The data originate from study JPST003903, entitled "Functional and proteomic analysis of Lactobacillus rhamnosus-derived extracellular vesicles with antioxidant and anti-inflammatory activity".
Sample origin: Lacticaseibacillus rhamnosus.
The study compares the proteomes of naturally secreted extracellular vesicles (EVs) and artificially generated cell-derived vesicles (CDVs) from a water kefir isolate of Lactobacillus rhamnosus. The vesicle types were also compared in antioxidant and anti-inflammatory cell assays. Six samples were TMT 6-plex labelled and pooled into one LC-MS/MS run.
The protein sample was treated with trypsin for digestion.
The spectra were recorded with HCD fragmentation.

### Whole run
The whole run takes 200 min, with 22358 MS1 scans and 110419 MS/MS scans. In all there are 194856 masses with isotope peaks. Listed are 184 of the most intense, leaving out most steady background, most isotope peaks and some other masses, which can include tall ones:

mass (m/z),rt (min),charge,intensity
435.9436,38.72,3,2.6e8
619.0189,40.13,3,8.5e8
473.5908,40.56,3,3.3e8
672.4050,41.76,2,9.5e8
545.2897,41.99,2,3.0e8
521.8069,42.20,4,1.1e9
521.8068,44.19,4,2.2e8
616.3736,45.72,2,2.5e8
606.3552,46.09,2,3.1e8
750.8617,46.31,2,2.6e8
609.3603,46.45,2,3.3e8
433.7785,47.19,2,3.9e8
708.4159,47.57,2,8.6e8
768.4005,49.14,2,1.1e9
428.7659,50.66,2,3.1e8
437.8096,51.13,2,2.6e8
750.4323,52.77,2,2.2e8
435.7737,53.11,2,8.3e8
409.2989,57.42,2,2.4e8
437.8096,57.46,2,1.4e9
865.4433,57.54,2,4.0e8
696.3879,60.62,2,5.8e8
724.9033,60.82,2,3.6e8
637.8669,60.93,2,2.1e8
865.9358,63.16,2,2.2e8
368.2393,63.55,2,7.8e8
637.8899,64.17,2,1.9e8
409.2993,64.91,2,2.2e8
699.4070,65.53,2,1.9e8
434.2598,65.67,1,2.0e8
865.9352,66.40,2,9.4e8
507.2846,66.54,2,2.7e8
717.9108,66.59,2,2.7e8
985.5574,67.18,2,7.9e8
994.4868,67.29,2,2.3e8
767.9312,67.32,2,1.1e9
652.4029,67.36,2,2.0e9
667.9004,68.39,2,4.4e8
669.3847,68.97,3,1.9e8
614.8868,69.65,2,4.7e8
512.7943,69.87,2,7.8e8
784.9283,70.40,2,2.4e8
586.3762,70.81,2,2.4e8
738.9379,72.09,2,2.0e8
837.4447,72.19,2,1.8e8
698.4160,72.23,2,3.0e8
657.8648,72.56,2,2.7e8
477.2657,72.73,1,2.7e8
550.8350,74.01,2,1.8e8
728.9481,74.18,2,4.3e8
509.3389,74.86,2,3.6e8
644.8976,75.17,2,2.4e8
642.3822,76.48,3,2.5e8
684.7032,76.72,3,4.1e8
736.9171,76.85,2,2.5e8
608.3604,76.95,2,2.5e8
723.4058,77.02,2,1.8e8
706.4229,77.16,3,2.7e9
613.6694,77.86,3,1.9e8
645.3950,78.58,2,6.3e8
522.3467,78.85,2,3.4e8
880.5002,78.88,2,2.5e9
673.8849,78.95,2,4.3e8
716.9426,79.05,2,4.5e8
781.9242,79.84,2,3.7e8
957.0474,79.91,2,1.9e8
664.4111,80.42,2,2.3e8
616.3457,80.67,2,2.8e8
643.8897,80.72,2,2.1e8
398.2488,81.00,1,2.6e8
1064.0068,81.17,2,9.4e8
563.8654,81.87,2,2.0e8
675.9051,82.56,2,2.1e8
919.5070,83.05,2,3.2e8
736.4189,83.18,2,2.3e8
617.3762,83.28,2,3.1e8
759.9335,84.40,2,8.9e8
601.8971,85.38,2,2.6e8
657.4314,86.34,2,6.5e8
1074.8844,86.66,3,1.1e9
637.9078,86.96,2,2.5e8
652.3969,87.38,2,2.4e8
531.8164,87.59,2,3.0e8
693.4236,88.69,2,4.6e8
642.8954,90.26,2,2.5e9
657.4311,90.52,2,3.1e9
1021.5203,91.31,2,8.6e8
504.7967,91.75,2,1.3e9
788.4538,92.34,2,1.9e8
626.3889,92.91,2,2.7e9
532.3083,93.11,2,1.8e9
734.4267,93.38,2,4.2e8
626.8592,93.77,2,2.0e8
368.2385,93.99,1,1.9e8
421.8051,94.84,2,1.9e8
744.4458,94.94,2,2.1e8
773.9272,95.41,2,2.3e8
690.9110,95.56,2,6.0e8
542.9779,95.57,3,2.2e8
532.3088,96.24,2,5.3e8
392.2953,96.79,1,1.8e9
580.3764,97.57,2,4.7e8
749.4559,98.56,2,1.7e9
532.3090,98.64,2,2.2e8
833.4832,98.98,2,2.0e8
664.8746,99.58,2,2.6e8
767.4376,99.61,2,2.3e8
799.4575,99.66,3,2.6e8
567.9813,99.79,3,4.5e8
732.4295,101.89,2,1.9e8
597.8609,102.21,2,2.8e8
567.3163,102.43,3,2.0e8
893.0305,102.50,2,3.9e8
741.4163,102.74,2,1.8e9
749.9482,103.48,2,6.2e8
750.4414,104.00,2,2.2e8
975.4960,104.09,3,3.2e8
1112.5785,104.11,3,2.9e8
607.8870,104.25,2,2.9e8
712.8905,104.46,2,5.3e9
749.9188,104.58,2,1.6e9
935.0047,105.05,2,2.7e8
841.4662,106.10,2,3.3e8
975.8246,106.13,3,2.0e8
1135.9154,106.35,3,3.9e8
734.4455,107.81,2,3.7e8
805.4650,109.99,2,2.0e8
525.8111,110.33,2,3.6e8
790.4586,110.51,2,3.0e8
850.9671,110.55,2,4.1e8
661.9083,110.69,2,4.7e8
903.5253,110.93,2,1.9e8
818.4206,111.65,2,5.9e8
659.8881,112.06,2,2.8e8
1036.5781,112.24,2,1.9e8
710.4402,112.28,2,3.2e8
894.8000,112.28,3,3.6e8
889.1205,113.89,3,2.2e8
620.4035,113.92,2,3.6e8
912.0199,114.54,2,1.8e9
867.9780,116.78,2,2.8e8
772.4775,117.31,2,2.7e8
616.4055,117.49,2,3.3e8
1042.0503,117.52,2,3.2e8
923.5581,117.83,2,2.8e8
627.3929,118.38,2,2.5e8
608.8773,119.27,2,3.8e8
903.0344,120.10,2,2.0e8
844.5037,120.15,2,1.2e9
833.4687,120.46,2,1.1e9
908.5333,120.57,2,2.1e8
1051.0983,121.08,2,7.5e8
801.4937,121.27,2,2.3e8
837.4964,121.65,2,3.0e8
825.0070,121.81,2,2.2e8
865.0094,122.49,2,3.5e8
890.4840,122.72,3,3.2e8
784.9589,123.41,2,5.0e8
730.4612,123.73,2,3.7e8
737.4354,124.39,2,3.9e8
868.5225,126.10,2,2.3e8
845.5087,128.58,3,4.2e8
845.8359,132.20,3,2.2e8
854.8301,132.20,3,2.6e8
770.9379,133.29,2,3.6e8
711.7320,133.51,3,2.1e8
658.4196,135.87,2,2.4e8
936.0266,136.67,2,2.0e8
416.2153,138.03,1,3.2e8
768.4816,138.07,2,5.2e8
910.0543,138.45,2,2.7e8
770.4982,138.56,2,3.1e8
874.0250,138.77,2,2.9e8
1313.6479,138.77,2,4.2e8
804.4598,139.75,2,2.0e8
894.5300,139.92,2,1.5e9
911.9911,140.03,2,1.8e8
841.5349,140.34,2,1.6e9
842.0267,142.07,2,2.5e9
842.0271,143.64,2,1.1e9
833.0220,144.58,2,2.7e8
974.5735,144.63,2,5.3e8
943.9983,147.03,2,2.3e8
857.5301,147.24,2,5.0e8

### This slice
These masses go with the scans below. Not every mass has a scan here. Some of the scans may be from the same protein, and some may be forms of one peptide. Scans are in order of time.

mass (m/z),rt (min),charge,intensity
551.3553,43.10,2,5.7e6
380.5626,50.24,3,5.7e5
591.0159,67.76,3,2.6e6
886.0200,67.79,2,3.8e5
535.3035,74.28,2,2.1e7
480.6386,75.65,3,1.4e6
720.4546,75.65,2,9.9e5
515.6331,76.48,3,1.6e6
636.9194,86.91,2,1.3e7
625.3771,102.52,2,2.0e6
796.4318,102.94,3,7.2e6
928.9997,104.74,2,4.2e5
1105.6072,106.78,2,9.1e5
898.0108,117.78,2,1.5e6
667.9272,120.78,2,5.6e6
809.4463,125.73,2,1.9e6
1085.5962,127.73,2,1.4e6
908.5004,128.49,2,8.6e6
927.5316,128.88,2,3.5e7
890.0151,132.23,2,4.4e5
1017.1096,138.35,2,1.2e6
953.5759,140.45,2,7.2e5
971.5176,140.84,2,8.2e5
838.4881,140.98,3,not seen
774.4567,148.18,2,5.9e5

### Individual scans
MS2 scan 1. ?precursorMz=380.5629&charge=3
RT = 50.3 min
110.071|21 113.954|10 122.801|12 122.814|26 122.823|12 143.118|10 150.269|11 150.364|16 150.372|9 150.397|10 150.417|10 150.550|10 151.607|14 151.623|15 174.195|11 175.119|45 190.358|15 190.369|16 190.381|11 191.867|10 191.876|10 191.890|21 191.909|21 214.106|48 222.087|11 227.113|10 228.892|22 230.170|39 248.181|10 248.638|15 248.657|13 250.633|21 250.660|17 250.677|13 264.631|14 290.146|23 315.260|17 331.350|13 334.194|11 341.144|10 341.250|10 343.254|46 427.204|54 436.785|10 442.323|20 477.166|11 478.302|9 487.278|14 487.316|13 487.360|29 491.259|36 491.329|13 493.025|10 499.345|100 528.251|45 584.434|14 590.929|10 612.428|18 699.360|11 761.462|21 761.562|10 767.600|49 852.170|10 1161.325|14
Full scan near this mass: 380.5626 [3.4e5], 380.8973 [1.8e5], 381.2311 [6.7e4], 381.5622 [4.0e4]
Fragment matches: 175.12 y1 | 290.15 y2 | 427.20 y3 | 214.11 y3 2+ | 528.25 y4 | 264.63 y4 2+ | 343.25 b1 | 442.32 b2 | 499.35 b3 | 612.43 b4 | 315.26 a1 | 584.43 a4 | 110.07 immonium H | 230.17 intact tag
Top candidate: [TMT6plex]-IVGLTHDR - 98%

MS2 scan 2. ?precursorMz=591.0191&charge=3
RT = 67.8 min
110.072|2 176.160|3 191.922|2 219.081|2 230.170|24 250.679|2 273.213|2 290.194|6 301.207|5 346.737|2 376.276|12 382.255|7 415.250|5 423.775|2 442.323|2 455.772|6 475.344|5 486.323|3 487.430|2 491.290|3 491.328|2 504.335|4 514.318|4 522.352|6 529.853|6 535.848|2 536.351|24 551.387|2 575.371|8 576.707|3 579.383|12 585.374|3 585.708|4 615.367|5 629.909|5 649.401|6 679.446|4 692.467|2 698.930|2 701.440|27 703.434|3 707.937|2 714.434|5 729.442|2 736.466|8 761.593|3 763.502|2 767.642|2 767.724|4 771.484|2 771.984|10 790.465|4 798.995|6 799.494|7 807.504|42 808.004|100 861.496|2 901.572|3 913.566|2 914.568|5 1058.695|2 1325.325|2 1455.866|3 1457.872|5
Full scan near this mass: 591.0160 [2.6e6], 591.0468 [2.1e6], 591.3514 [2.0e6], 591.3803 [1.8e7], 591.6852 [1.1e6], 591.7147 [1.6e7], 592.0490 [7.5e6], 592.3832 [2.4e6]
Fragment matches: 376.28 y1 | 504.34 y2 | 575.37 y3 | 703.43 y4 | 790.47 y5 | 861.50 y6 | 442.32 b2 | 579.38 b3 | 290.19 b3 2+ | 692.47 b4 | 346.74 b4 2+ | 763.50 b5 | 382.26 b5 2+ | 455.77 b6 2+ | 491.29 b7 2+ | 486.32 y2-H2O | 551.39 a3 | 110.07 immonium H | 230.17 intact tag
Top candidate: [TMT6plex]-VLHIAM[Oxidation]ASQAQK[TMT6plex] - 99%
Probable co-eluting peptide: [TMT6plex]-ANVTVK[TMT6plex]PEVK[TMT6plex], 3+, precursor 591.38. Ions: 415.25 b2 | 475.34 y2 | 514.32 b3 | 615.37 b4 | 701.44 y4 | 714.43 b5 | 1058.70 y5

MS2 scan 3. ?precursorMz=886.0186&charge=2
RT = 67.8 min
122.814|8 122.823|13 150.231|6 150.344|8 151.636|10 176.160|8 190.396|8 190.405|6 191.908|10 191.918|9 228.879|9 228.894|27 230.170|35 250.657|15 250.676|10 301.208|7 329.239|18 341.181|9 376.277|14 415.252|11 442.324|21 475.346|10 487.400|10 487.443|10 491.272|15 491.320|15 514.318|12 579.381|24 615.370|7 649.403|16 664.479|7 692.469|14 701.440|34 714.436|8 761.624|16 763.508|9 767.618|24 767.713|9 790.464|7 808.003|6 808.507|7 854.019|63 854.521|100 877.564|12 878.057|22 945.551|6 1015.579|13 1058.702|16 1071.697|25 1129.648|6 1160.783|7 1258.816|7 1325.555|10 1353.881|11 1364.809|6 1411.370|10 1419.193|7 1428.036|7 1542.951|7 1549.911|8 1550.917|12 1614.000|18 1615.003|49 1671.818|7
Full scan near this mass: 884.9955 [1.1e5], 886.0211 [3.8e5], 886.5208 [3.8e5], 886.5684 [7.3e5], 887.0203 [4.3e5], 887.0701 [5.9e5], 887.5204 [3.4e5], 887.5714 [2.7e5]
The same neutral mass as scan 2, in a different charge state and at about the same time. Shared peaks include that scan's b2, b3, b4, b5, y1 and y5.
Fragment matches: 376.28 y1 | 790.46 y5 | 329.24 b1 | 442.32 b2 | 579.38 b3 | 692.47 b4 | 763.51 b5 | 1015.58 y8-CH4SO | 854.02 precursor-CH4SO 2+ | 230.17 intact tag | 854.52 precursor-CH4SO 2+ 13C
Top candidate: [TMT6plex]-VLHIAM[Oxidation]ASQAQK[TMT6plex] - 90%

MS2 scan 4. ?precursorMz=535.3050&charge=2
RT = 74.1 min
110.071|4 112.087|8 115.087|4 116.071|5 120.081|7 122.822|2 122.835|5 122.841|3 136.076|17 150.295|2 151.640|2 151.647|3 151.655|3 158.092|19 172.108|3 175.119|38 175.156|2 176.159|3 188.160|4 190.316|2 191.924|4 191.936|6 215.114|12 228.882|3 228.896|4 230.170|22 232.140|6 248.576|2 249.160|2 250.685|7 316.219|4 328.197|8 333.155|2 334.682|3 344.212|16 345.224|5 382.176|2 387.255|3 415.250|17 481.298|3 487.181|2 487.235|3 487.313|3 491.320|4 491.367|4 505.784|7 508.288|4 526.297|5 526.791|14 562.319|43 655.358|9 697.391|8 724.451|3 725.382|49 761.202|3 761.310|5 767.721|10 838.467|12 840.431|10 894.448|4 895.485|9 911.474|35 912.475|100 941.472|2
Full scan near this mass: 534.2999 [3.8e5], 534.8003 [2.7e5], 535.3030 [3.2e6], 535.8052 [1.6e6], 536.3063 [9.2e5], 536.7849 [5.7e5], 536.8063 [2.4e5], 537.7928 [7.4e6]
Fragment matches: 175.12 y1 | 232.14 y2 | 345.22 y3 | 508.29 y4 | 655.36 y5 | 344.21 b1 | 415.25 b2 | 562.32 b3 | 725.38 b4 | 838.47 b5 | 895.49 b6 | 158.09 y1-NH3 | 215.11 y2-NH3 | 328.20 y3-NH3 | 316.22 a1 | 387.26 a2 | 697.39 a4 | 526.30 precursor-H2O 2+ | 526.79 precursor-NH3 2+ | 382.18 internal AFY | 112.09 immonium R-NH3 | 120.08 immonium F | 136.08 immonium Y | 230.17 intact tag
Top candidate: [TMT6plex]-NAFYIGR - 99%

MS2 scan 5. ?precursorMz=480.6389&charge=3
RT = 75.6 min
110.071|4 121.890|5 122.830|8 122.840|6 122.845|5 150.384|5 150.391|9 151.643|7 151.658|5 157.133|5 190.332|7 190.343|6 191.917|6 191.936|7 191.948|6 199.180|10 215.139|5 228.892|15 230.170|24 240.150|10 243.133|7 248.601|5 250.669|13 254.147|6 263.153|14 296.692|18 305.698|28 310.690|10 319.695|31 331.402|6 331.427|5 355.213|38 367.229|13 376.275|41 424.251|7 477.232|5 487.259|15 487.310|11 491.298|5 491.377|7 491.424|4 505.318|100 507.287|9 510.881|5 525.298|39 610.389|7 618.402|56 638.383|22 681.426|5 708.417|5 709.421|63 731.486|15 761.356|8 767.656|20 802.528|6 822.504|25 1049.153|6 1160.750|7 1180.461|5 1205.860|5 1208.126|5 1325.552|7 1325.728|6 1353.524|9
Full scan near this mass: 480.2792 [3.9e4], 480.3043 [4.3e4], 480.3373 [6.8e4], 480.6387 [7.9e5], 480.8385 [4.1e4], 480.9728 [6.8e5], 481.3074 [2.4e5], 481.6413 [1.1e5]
Fragment matches: 376.28 y1 | 505.32 y2 | 618.40 y3 | 731.49 y4 | 802.53 y5 | 367.23 b1 | 424.25 b2 | 525.30 b3 | 263.15 b3 2+ | 638.38 b4 | 319.70 b4 2+ | 709.42 b5 | 355.21 b5 2+ | 822.50 b6 | 487.31 y2-H2O | 507.29 b3-H2O | 254.15 b3-H2O 2+ | 310.69 b4-H2O 2+ | 610.39 a4 | 681.43 a5 | 215.14 internal TI | 243.13 internal IE | 110.07 immonium H | 230.17 intact tag
Top candidate: [TMT6plex]-HGTIALIEK[TMT6plex] - 99%

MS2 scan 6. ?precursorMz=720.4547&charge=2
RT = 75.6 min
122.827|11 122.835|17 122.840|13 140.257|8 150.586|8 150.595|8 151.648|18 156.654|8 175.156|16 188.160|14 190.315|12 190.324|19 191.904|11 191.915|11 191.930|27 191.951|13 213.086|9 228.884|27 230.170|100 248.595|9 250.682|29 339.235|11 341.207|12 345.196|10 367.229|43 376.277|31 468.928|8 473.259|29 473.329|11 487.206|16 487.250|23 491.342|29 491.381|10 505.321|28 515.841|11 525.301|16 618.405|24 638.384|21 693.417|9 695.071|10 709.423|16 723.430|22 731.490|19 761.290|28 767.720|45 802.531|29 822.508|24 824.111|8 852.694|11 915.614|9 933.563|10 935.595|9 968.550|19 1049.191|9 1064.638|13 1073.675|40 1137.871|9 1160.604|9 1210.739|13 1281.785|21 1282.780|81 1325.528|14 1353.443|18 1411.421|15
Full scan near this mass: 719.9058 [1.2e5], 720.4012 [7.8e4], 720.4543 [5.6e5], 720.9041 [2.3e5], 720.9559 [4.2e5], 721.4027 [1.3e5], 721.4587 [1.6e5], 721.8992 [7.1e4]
Same neutral mass as scan 5, at another charge and at about the same time. Shared peaks include that scan's b4, b5, b6, y1, y2, y3, y4 and y5.
Fragment matches: 376.28 y1 | 505.32 y2 | 618.41 y3 | 731.49 y4 | 802.53 y5 | 915.61 y6 | 1073.68 y8 | 367.23 b1 | 525.30 b3 | 638.38 b4 | 709.42 b5 | 822.51 b6 | 935.60 b7 | 1064.64 b8 | 339.24 a1 | 230.17 intact tag
Top candidate: [TMT6plex]-HGTIALIEK[TMT6plex] - 99%

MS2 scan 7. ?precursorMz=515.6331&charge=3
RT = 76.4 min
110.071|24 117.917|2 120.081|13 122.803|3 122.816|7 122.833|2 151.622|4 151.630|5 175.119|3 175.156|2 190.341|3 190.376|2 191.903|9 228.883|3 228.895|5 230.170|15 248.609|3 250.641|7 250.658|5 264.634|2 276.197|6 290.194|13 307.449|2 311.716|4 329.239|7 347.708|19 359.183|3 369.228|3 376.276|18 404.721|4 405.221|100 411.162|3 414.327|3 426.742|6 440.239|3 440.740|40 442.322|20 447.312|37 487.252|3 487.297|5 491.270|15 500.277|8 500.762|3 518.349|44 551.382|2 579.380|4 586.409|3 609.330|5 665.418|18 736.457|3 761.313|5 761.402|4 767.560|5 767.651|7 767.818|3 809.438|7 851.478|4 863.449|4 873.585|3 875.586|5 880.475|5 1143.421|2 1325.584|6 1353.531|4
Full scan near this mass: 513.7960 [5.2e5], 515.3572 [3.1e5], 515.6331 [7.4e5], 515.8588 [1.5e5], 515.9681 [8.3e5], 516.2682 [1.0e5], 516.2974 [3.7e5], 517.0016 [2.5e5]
Fragment matches: 376.28 y1 | 447.31 y2 | 518.35 y3 | 665.42 y4 | 736.46 y5 | 851.48 y6 | 329.24 b1 | 442.32 b2 | 579.38 b3 | 290.19 b3 2+ | 347.71 b4 2+ | 809.44 b5 | 405.22 b5 2+ | 880.48 b6 | 440.74 b6 2+ | 414.33 a2 | 551.38 a3 | 110.07 immonium H | 120.08 immonium F | 230.17 intact tag
Top candidate: [TMT6plex]-VLHDDAFAAK[TMT6plex] - 99%

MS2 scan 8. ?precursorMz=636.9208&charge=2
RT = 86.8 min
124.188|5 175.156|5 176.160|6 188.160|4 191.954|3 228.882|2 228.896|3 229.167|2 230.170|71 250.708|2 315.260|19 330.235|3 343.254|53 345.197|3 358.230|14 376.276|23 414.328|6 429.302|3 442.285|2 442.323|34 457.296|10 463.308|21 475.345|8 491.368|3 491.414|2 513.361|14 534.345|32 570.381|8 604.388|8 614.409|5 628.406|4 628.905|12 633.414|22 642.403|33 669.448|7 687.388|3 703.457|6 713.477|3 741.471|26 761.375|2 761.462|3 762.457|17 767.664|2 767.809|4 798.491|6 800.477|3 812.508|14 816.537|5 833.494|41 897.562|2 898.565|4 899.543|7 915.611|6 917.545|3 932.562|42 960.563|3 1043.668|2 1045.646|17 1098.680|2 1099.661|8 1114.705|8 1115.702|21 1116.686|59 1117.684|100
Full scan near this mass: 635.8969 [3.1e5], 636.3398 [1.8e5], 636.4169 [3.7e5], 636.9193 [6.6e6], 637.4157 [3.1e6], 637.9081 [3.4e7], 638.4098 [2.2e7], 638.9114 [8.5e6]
Fragment matches: 376.28 y1 | 475.35 y2 | 604.39 y3 | 703.46 y4 | 816.54 y5 | 915.61 y6 | 358.23 b1 | 457.30 b2 | 570.38 b3 | 669.45 b4 | 798.49 b5 | 897.56 b6 | 330.24 a1 | 429.30 a2 | 628.41 precursor-NH3 2+ | 230.17 intact tag
Top candidate: [TMT6plex]-QVLVEVK[TMT6plex] - 90%

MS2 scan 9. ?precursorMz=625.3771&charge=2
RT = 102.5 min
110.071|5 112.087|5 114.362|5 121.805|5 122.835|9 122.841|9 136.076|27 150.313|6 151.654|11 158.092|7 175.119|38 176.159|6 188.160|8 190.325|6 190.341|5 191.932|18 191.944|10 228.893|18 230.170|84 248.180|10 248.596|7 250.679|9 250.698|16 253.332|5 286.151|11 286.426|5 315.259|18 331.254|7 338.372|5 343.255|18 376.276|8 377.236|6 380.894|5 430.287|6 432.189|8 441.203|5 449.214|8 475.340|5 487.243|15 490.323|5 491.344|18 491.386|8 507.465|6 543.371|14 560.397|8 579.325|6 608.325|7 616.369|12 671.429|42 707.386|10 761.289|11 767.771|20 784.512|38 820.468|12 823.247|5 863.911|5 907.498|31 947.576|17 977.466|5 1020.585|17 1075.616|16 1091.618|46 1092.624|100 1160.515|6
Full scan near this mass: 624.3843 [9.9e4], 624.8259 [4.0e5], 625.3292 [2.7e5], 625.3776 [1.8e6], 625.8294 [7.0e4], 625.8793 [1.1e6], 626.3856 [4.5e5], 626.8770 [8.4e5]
Fragment matches: 175.12 y1 | 579.33 y4 | 707.39 y5 | 820.47 y6 | 907.50 y7 | 343.26 b1 | 430.29 b2 | 543.37 b3 | 671.43 b4 | 784.51 b5 | 947.58 b6 | 158.09 y1-NH3 | 286.15 y2-NH3 | 449.21 y3-NH3 | 315.26 a1 | 616.37 precursor-H2O 2+ | 112.09 immonium R-NH3 | 136.08 immonium Y | 230.17 intact tag
Top candidate: [TMT6plex]-LSLQLYQR - 99%

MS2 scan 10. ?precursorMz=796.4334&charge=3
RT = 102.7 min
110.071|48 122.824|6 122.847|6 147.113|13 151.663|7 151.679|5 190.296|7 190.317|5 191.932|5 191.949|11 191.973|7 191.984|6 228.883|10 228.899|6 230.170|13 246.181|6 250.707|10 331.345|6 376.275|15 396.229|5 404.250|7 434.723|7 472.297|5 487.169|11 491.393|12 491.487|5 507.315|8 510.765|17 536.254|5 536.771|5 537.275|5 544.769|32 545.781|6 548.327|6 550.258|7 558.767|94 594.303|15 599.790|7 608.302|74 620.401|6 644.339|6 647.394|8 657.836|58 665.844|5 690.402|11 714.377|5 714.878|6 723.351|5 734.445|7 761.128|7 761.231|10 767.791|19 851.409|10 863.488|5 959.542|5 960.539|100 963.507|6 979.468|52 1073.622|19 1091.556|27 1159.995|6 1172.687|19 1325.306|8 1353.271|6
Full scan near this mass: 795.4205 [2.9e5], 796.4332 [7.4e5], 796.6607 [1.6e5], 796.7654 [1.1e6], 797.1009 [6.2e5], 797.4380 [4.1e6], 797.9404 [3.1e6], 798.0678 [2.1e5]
Fragment matches: 376.28 y1 | 507.32 y2 | 620.40 y3 | 734.45 y4 | 863.49 y5 | 960.54 y6 | 1073.62 y7 | 1172.69 y8 | 723.35 b4 | 851.41 b5 | 979.47 b6 | 558.77 b7 2+ | 608.30 b8 2+ | 657.84 b9 2+ | 714.38 b10 2+ | 550.26 b7-NH3 2+ | 599.79 b8-NH3 2+ | 110.07 immonium H | 230.17 intact tag | 714.88 b10 2+ 13C
Top candidate: [TMT6plex]-YTDNQQHVVIPENLMK[TMT6plex] - 99%

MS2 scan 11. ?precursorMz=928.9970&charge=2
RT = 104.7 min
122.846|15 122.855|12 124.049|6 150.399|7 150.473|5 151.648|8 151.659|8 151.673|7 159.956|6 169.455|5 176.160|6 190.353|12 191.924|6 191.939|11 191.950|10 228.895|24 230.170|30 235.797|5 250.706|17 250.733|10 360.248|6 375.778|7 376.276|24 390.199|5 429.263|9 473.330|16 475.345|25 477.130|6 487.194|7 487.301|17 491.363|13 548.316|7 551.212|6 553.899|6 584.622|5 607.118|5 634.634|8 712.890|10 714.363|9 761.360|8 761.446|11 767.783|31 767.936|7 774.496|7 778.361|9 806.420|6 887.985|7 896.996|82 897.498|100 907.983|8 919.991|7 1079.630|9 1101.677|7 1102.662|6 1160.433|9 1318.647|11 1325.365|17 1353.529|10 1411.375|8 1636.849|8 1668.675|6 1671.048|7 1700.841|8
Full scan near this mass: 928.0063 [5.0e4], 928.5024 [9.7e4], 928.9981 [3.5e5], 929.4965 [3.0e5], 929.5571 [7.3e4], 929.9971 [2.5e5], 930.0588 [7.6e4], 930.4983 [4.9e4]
Fragment matches: 376.28 y1 | 475.35 y2 | 774.50 y5 | 1079.63 y8 | 778.36 b5 | 714.36 b5-CH4SO | 1318.65 b11-CH4SO | 897.00 precursor-CH4SO 2+ | 919.99 precursor-H2O 2+ | 230.17 intact tag | 897.50 precursor-CH4SO 2+ 13C
Top candidate: [TMT6plex]-SQM[Oxidation]ADGFTLADVK[TMT6plex] - 65%; alternatively another sequence or form - 35%

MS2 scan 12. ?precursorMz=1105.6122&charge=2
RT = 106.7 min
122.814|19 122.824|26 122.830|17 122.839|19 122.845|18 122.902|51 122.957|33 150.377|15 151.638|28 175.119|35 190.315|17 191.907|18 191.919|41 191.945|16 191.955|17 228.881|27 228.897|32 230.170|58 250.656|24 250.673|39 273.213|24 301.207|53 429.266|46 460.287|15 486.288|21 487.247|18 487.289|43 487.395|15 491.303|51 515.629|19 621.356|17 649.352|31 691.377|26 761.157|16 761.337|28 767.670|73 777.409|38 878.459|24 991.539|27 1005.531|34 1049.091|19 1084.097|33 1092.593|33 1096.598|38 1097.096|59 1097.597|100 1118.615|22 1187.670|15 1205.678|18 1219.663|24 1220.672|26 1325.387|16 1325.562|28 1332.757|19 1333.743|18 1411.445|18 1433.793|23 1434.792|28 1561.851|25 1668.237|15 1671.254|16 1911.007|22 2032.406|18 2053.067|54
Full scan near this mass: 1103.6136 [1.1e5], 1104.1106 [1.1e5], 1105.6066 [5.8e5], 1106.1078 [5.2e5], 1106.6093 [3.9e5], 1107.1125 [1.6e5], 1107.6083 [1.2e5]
Fragment matches: 175.12 y1 | 460.29 y4 | 691.38 y7 | 1005.53 y10 | 1118.62 y11 | 1219.66 y12 | 1332.76 y13 | 1433.79 y14 | 1561.85 y15 | 301.21 b1 | 429.27 b2 | 486.29 b3 | 649.35 b4 | 777.41 b5 | 878.46 b6 | 991.54 b7 | 1092.59 b8 | 1205.68 b9 | 1187.67 b9-H2O | 273.21 a1 | 621.36 a4 | 1096.60 precursor-H2O 2+ | 1097.10 precursor-NH3 2+ | 230.17 intact tag | 1097.60 precursor-NH3 2+ 13C | 1220.67 y12 13C | 1434.79 y14 13C
Top candidate: [TMT6plex]-AQGYQTLTITNVGSSTLAR - 90%

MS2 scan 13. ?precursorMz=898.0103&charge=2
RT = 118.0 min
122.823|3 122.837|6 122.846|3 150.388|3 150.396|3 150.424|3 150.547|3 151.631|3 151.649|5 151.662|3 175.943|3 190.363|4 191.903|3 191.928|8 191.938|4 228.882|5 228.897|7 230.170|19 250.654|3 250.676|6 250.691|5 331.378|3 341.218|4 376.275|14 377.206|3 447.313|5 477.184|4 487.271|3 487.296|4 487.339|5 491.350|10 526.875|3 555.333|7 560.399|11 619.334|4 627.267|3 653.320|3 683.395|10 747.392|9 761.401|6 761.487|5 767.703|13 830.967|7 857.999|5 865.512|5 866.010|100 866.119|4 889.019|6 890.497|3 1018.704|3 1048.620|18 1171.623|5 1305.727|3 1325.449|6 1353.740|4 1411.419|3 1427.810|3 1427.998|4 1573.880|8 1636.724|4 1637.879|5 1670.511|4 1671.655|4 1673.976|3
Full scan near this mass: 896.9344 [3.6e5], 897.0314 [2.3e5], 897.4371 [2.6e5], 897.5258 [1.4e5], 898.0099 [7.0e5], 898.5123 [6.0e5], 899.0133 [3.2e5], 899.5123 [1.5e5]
Fragment matches: 376.28 y1 | 447.31 y2 | 560.40 y3 | 1048.62 y7 | 1305.73 y9 | 377.21 b1 | 619.33 b3 | 747.39 b4 | 555.33 b3-CH4SO | 683.40 b4-CH4SO | 1171.62 b8-CH4SO | 866.01 precursor-CH4SO 2+ | 230.17 intact tag
Top candidate: [TMT6plex]-M[Oxidation]LEQPYLDLAK[TMT6plex] - 99%

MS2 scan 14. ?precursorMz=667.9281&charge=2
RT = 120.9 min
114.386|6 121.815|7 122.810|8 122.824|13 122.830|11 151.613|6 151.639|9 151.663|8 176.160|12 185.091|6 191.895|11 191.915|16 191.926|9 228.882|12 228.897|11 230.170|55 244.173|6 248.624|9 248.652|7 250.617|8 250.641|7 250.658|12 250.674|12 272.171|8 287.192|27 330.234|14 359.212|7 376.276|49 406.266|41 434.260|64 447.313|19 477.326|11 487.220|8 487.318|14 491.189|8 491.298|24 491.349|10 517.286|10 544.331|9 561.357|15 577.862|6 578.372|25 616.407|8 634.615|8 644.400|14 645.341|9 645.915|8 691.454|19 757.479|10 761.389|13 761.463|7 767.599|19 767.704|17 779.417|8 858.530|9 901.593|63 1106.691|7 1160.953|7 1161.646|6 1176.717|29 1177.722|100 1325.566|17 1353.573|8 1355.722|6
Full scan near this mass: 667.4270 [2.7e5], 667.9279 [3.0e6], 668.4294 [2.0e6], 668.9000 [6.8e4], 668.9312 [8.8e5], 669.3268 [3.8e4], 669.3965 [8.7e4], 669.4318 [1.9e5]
Fragment matches: 376.28 y1 | 477.33 y2 | 578.37 y3 | 691.45 y4 | 901.59 y6 | 287.19 b1 | 434.26 b2 | 644.40 b4 | 757.48 b5 | 858.53 b6 | 406.27 a2 | 616.41 a4 | 230.17 intact tag
Top candidate: [TMT6plex]-GFPLLTTK[TMT6plex] - 99%

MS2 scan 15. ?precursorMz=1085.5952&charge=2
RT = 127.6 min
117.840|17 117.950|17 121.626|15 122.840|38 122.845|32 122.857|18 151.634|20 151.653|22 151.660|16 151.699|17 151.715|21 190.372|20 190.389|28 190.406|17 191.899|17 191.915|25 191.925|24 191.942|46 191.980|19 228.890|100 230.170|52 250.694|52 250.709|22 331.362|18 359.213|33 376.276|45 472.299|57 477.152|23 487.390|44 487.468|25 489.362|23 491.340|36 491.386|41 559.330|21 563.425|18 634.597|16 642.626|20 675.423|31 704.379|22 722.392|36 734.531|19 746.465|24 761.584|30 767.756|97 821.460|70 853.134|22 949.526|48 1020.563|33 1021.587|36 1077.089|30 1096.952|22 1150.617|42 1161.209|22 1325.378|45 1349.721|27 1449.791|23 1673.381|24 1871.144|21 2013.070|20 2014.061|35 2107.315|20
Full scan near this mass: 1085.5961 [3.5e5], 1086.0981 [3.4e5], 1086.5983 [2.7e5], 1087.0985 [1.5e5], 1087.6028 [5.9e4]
Fragment matches: 376.28 y1 | 489.36 y2 | 675.42 y4 | 746.47 y5 | 1021.59 y8 | 1150.62 y9 | 1349.72 y11 | 359.21 b1 | 472.30 b2 | 559.33 b3 | 722.39 b4 | 821.46 b5 | 949.53 b6 | 1020.56 b7 | 704.38 b4-H2O | 1077.09 precursor-NH3 2+ | 230.17 intact tag
Top candidate: [TMT6plex]-EISYVQAEGFAAGELK[TMT6plex] - 99%

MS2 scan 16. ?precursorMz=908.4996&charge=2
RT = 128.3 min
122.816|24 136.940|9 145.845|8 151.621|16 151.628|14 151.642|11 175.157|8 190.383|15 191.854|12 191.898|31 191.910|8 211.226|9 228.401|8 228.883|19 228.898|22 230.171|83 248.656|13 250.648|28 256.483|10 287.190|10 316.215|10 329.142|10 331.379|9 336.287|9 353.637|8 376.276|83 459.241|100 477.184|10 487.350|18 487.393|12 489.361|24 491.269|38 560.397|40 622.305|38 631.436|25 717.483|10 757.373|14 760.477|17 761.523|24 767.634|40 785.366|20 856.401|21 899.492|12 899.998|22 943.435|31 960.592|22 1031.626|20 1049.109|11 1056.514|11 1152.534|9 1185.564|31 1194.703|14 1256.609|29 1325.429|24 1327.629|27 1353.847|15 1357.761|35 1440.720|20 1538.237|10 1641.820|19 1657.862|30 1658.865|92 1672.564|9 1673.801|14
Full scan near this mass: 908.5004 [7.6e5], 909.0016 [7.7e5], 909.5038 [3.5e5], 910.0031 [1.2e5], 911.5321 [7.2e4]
Fragment matches: 376.28 y1 | 489.36 y2 | 560.40 y3 | 631.44 y4 | 760.48 y5 | 960.59 y7 | 1031.63 y8 | 1194.70 y9 | 1357.76 y10 | 287.19 b1 | 459.24 b3 | 622.31 b4 | 785.37 b5 | 856.40 b6 | 943.44 b7 | 1056.51 b8 | 1185.56 b9 | 1256.61 b10 | 1327.63 b11 | 1440.72 b12 | 316.22 a2 | 757.37 a5 | 899.49 precursor-H2O 2+ | 900.00 precursor-NH3 2+ | 230.17 intact tag
Top candidate: [TMT6plex]-GGDYYASLEAALK[TMT6plex] - 99%

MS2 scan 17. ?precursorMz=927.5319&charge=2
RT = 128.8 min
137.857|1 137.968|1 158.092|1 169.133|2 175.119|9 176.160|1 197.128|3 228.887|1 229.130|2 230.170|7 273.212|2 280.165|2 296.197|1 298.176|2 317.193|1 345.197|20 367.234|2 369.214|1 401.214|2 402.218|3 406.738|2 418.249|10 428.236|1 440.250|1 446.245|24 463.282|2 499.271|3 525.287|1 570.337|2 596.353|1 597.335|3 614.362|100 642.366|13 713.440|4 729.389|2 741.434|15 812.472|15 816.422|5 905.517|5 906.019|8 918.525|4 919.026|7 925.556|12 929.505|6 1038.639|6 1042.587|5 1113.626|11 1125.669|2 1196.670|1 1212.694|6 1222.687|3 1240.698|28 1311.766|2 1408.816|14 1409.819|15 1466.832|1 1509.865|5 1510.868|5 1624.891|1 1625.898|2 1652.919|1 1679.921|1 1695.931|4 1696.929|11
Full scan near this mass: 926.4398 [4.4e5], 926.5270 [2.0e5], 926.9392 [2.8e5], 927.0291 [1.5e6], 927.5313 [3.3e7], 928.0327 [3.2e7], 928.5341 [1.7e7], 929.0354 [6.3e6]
Fragment matches: 175.12 y1 | 317.19 y3 | 614.36 y6 | 729.39 y7 | 816.42 y8 | 929.51 y9 | 1042.59 y10 | 1113.63 y11 | 1212.69 y12 | 1311.77 y13 | 1408.82 y14 | 1509.87 y15 | 345.20 b1 | 446.25 b2 | 642.37 b4 | 741.43 b5 | 812.47 b6 | 925.56 b7 | 1038.64 b8 | 1125.67 b9 | 1240.70 b10 | 158.09 y1-NH3 | 229.13 y2-NH3 | 401.21 y4-NH3 | 596.35 y6-H2O | 597.34 y6-NH3 | 428.24 b2-H2O | 525.29 b3-H2O | 1222.69 b10-H2O | 418.25 a2 | 713.44 a5 | 918.53 precursor-H2O 2+ | 169.13 internal PV-CO | 197.13 internal PV | 280.17 internal TPV-H2O | 296.20 internal PVV | 298.18 internal TPV | 367.23 internal PVVA | 369.21 internal PVTA | 440.25 internal PVTAA | 230.17 intact tag | 919.03 precursor-H2O 2+ 13C | 1409.82 y14 13C | 1510.87 y15 13C
Top candidate: [TMT6plex]-DTPVVAIISDPVTAAR - 99%

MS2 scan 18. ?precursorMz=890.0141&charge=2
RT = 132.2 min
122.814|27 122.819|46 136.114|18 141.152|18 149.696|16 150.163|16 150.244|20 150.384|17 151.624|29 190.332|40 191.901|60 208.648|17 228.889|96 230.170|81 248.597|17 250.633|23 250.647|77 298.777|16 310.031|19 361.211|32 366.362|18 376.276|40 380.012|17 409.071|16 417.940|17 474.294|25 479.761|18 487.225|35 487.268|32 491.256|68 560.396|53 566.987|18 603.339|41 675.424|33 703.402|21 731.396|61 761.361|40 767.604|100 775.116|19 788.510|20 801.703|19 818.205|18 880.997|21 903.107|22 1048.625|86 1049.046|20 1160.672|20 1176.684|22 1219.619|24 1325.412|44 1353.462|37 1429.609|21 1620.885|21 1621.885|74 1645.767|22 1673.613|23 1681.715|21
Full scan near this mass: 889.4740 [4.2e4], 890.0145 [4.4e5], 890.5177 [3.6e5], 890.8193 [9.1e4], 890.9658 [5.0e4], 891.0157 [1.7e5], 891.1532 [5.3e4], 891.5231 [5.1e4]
Relative to scan 13, the neutral mass is about 15.99 Da lighter. The peaks in common include scan 13's y1, y3 and y7. Shifted by that mass: that scan's b1 to 361.21, b3 to 603.34, b4 to 731.40.
Fragment matches: 376.28 y1 | 560.40 y3 | 675.42 y4 | 788.51 y5 | 1048.63 y7 | 1176.68 y8 | 361.21 b1 | 474.29 b2 | 603.34 b3 | 731.40 b4 | 1219.62 b8 | 703.40 a4 | 881.00 precursor-H2O 2+ | 230.17 intact tag
Top candidate: [TMT6plex]-MLEQPYLDLAK[TMT6plex] - 99%

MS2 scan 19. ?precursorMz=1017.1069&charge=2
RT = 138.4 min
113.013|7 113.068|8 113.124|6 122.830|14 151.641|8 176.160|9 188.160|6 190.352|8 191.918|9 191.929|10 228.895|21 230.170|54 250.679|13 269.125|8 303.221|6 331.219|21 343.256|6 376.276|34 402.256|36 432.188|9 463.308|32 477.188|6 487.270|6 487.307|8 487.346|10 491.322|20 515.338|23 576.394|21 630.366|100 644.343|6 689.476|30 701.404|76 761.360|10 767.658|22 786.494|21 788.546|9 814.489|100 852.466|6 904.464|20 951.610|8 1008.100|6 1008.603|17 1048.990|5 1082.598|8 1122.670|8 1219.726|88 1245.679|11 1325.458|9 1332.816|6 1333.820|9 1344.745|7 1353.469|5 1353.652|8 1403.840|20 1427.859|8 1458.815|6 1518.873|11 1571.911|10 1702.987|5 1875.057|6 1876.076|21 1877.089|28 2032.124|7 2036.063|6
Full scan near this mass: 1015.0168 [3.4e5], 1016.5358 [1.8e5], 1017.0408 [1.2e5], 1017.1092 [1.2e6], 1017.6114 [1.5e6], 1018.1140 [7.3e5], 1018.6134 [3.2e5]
Fragment matches: 376.28 y1 | 463.31 y2 | 576.39 y3 | 689.48 y4 | 788.55 y5 | 951.61 y6 | 1122.67 y8 | 1219.73 y9 | 1332.82 y10 | 1403.84 y11 | 1518.87 y12 | 1702.99 y14 | 331.22 b1 | 402.26 b2 | 515.34 b3 | 630.37 b4 | 701.40 b5 | 814.49 b6 | 1082.60 b9 | 1245.68 b10 | 1344.75 b11 | 303.22 a1 | 487.35 a3 | 786.49 a6 | 1008.10 precursor-H2O 2+ | 1008.60 precursor-NH3 2+ | 269.13 internal PGN | 432.19 internal PGNY | 644.34 internal PGNYVL | 230.17 intact tag | 1333.82 y10 13C
Top candidate: [TMT6plex]-TAIDALPGNYVLLSK[TMT6plex] - 99%

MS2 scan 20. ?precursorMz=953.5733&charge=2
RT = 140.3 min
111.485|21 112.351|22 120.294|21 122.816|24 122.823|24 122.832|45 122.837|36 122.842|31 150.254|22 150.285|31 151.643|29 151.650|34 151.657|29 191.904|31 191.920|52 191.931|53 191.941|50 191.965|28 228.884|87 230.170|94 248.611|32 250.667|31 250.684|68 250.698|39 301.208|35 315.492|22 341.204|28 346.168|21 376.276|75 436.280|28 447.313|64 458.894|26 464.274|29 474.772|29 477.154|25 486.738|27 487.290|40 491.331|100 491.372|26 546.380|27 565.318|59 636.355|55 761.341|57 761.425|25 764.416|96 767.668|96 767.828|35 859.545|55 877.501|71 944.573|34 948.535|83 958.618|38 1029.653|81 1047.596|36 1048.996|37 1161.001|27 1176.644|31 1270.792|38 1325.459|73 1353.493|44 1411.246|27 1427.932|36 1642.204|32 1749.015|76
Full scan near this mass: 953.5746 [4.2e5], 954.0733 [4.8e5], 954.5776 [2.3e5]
Fragment matches: 376.28 y1 | 447.31 y2 | 546.38 y3 | 859.55 y6 | 958.62 y7 | 1029.65 y8 | 1270.79 y10 | 301.21 b1 | 464.27 b2 | 565.32 b3 | 636.36 b4 | 764.42 b5 | 877.50 b6 | 948.54 b7 | 1047.60 b8 | 1176.64 b9 | 436.28 a2 | 944.57 precursor-H2O 2+ | 230.17 intact tag
Top candidate: [TMT6plex]-AYTAQIAVEALVAK[TMT6plex] - 99%

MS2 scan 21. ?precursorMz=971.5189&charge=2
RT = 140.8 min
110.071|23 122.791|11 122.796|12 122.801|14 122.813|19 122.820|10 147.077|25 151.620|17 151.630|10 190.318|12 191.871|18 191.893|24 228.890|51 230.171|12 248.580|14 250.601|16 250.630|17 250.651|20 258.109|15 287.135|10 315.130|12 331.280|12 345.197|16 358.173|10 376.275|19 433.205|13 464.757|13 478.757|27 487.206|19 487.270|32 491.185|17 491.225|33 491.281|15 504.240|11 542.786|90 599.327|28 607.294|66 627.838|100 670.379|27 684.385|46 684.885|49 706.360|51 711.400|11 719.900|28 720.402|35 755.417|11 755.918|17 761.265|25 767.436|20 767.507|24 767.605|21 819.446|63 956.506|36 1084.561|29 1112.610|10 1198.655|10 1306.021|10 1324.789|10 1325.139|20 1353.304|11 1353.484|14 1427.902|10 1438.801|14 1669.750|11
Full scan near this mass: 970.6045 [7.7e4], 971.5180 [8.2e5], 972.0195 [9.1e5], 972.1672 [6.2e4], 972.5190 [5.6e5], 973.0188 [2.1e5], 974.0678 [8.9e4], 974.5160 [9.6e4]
Fragment matches: 147.08 y1 | 433.21 y4 | 504.24 y5 | 345.20 b1 | 607.29 b3 | 706.36 b4 | 819.45 b5 | 956.51 b6 | 1084.56 b7 | 599.33 b8 2+ | 627.84 b9 2+ | 684.39 b10 2+ | 1438.80 b11 | 719.90 b11 2+ | 755.42 b12 2+ | 258.11 y2-NH3 | 315.13 y3-NH3 | 287.14 internal TGQ | 358.17 internal ATGQ | 110.07 immonium H | 230.17 intact tag | 684.89 b10 2+ 13C | 720.40 b11 2+ 13C | 755.92 b12 2+ 13C
Top candidate: [TMT6plex]-DFDVIHQLGLAATGQQ - 99%

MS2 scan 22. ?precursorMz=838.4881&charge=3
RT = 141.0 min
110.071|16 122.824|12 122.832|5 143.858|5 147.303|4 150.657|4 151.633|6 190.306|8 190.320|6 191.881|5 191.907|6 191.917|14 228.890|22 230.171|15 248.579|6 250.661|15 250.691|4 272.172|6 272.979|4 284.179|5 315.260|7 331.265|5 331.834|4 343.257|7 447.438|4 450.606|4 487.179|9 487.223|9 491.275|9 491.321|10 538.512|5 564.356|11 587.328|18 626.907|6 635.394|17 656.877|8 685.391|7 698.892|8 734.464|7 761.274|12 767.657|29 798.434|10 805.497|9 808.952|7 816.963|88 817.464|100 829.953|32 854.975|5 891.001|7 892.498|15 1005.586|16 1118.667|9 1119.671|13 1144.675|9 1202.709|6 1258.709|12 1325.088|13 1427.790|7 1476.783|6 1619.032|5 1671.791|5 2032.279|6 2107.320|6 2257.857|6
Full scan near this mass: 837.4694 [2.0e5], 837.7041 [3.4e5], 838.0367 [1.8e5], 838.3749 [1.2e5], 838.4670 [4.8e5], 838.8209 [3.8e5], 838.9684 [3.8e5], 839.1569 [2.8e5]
Fragment matches: 564.36 y3 | 635.39 y4 | 734.46 y5 | 805.50 y6 | 1144.68 y9 | 1258.71 y11 | 892.50 b6 | 1005.59 b7 | 1118.67 b8 | 656.88 b10 2+ | 685.39 b11 2+ | 798.43 b13 2+ | 854.98 b14 2+ | 110.07 immonium H | 230.17 intact tag
Top candidate: [TMT6plex]-EATFTLLLHGGPEIAVASTK[TMT6plex] - 99%

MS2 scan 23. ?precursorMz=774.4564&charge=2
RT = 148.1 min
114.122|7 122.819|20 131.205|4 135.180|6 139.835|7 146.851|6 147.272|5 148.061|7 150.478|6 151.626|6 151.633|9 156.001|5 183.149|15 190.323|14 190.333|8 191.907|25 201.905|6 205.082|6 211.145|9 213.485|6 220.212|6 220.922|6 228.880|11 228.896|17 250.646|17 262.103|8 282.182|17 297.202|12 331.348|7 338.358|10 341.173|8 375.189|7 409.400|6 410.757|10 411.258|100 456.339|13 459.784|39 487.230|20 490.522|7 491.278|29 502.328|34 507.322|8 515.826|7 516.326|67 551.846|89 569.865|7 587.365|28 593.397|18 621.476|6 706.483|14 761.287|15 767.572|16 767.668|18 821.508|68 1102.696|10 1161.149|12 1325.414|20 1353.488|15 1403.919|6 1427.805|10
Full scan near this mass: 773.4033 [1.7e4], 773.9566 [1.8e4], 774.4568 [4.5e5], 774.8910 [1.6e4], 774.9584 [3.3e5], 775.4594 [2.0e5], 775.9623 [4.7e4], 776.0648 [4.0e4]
Fragment matches: 148.06 y1 | 205.08 y2 | 262.10 y3 | 375.19 y4 | 456.34 b2 | 593.40 b3 | 706.48 b4 | 821.51 b5 | 459.78 b6 2+ | 516.33 b7 2+ | 551.85 b8 2+ | 587.37 b9 2+ | 507.32 b7-H2O 2+ | 282.18 internal PLA
Top candidate: [TMT6plex]-ILHIDPLAAIGGE - 99%

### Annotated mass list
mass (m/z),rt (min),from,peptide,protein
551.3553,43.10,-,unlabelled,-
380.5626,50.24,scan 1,[TMT6plex]-IVGLTHDR,Putative hemin transport system permease protein HrtB (A0AAP8IZM2)
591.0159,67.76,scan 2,[TMT6plex]-VLHIAM[Oxidation]ASQAQK[TMT6plex],glmS
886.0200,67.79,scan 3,[TMT6plex]-VLHIAM[Oxidation]ASQAQK[TMT6plex],glmS
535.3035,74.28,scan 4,[TMT6plex]-NAFYIGR,glmS
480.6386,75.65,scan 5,[TMT6plex]-HGTIALIEK[TMT6plex],glmS
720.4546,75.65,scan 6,[TMT6plex]-HGTIALIEK[TMT6plex],glmS
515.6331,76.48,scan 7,[TMT6plex]-VLHDDAFAAK[TMT6plex],thyA
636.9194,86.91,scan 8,[TMT6plex]-QVLVEVK[TMT6plex],glmS
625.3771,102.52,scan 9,[TMT6plex]-LSLQLYQR,thyA
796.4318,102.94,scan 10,[TMT6plex]-YTDNQQHVVIPENLMK[TMT6plex],glmS
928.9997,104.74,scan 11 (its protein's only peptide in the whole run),[TMT6plex]-SQM[Oxidation]ADGFTLADVK[TMT6plex] (uncertain),"glnR, if the peptide is right (rests on one peptide)"
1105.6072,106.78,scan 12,[TMT6plex]-AQGYQTLTITNVGSSTLAR,glmS
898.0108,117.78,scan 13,[TMT6plex]-M[Oxidation]LEQPYLDLAK[TMT6plex],thyA
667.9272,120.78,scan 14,[TMT6plex]-GFPLLTTK[TMT6plex],thyA
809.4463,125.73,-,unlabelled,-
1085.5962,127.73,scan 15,[TMT6plex]-EISYVQAEGFAAGELK[TMT6plex],glmS
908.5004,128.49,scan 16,[TMT6plex]-GGDYYASLEAALK[TMT6plex],glmS
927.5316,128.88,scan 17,[TMT6plex]-DTPVVAIISDPVTAAR,glmS
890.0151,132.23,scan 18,[TMT6plex]-MLEQPYLDLAK[TMT6plex],thyA
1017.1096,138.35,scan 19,[TMT6plex]-TAIDALPGNYVLLSK[TMT6plex],Putative hemin transport system permease protein HrtB (A0AAP8IZM2)
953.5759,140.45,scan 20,[TMT6plex]-AYTAQIAVEALVAK[TMT6plex],glmS
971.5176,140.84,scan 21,[TMT6plex]-DFDVIHQLGLAATGQQ,glmS
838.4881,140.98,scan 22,[TMT6plex]-EATFTLLLHGGPEIAVASTK[TMT6plex],glmS
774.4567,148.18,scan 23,[TMT6plex]-ILHIDPLAAIGGE,Putative hemin transport system permease protein HrtB (A0AAP8IZM2)

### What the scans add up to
- Scans 1, 19 and 23: 3 peptides of Putative hemin transport system permease protein HrtB (CYJ91_12670, A0AAP8IZM2). These scans cover residues 45-59, 159-166 and 340-352 of its 352 residues.
- Scans 2, 3, 4, 5, 6, 8, 10, 12, 15, 16, 17, 20, 21 and 22: 12 peptides of Glutamine--fructose-6-phosphate aminotransferase [isomerizing] (glmS, A0AAP8J3B0). These scans cover residues 271-286, 356-415, 428-443, 465-484, 487-527 and 542-553 of its 603 residues.
- Scans 7, 9, 13, 14 and 18: 4 peptides of Thymidylate synthase (thyA, A0AAC9LVN5). These scans cover residues 1-11, 43-50, 129-138 and 211-218 of its 316 residues.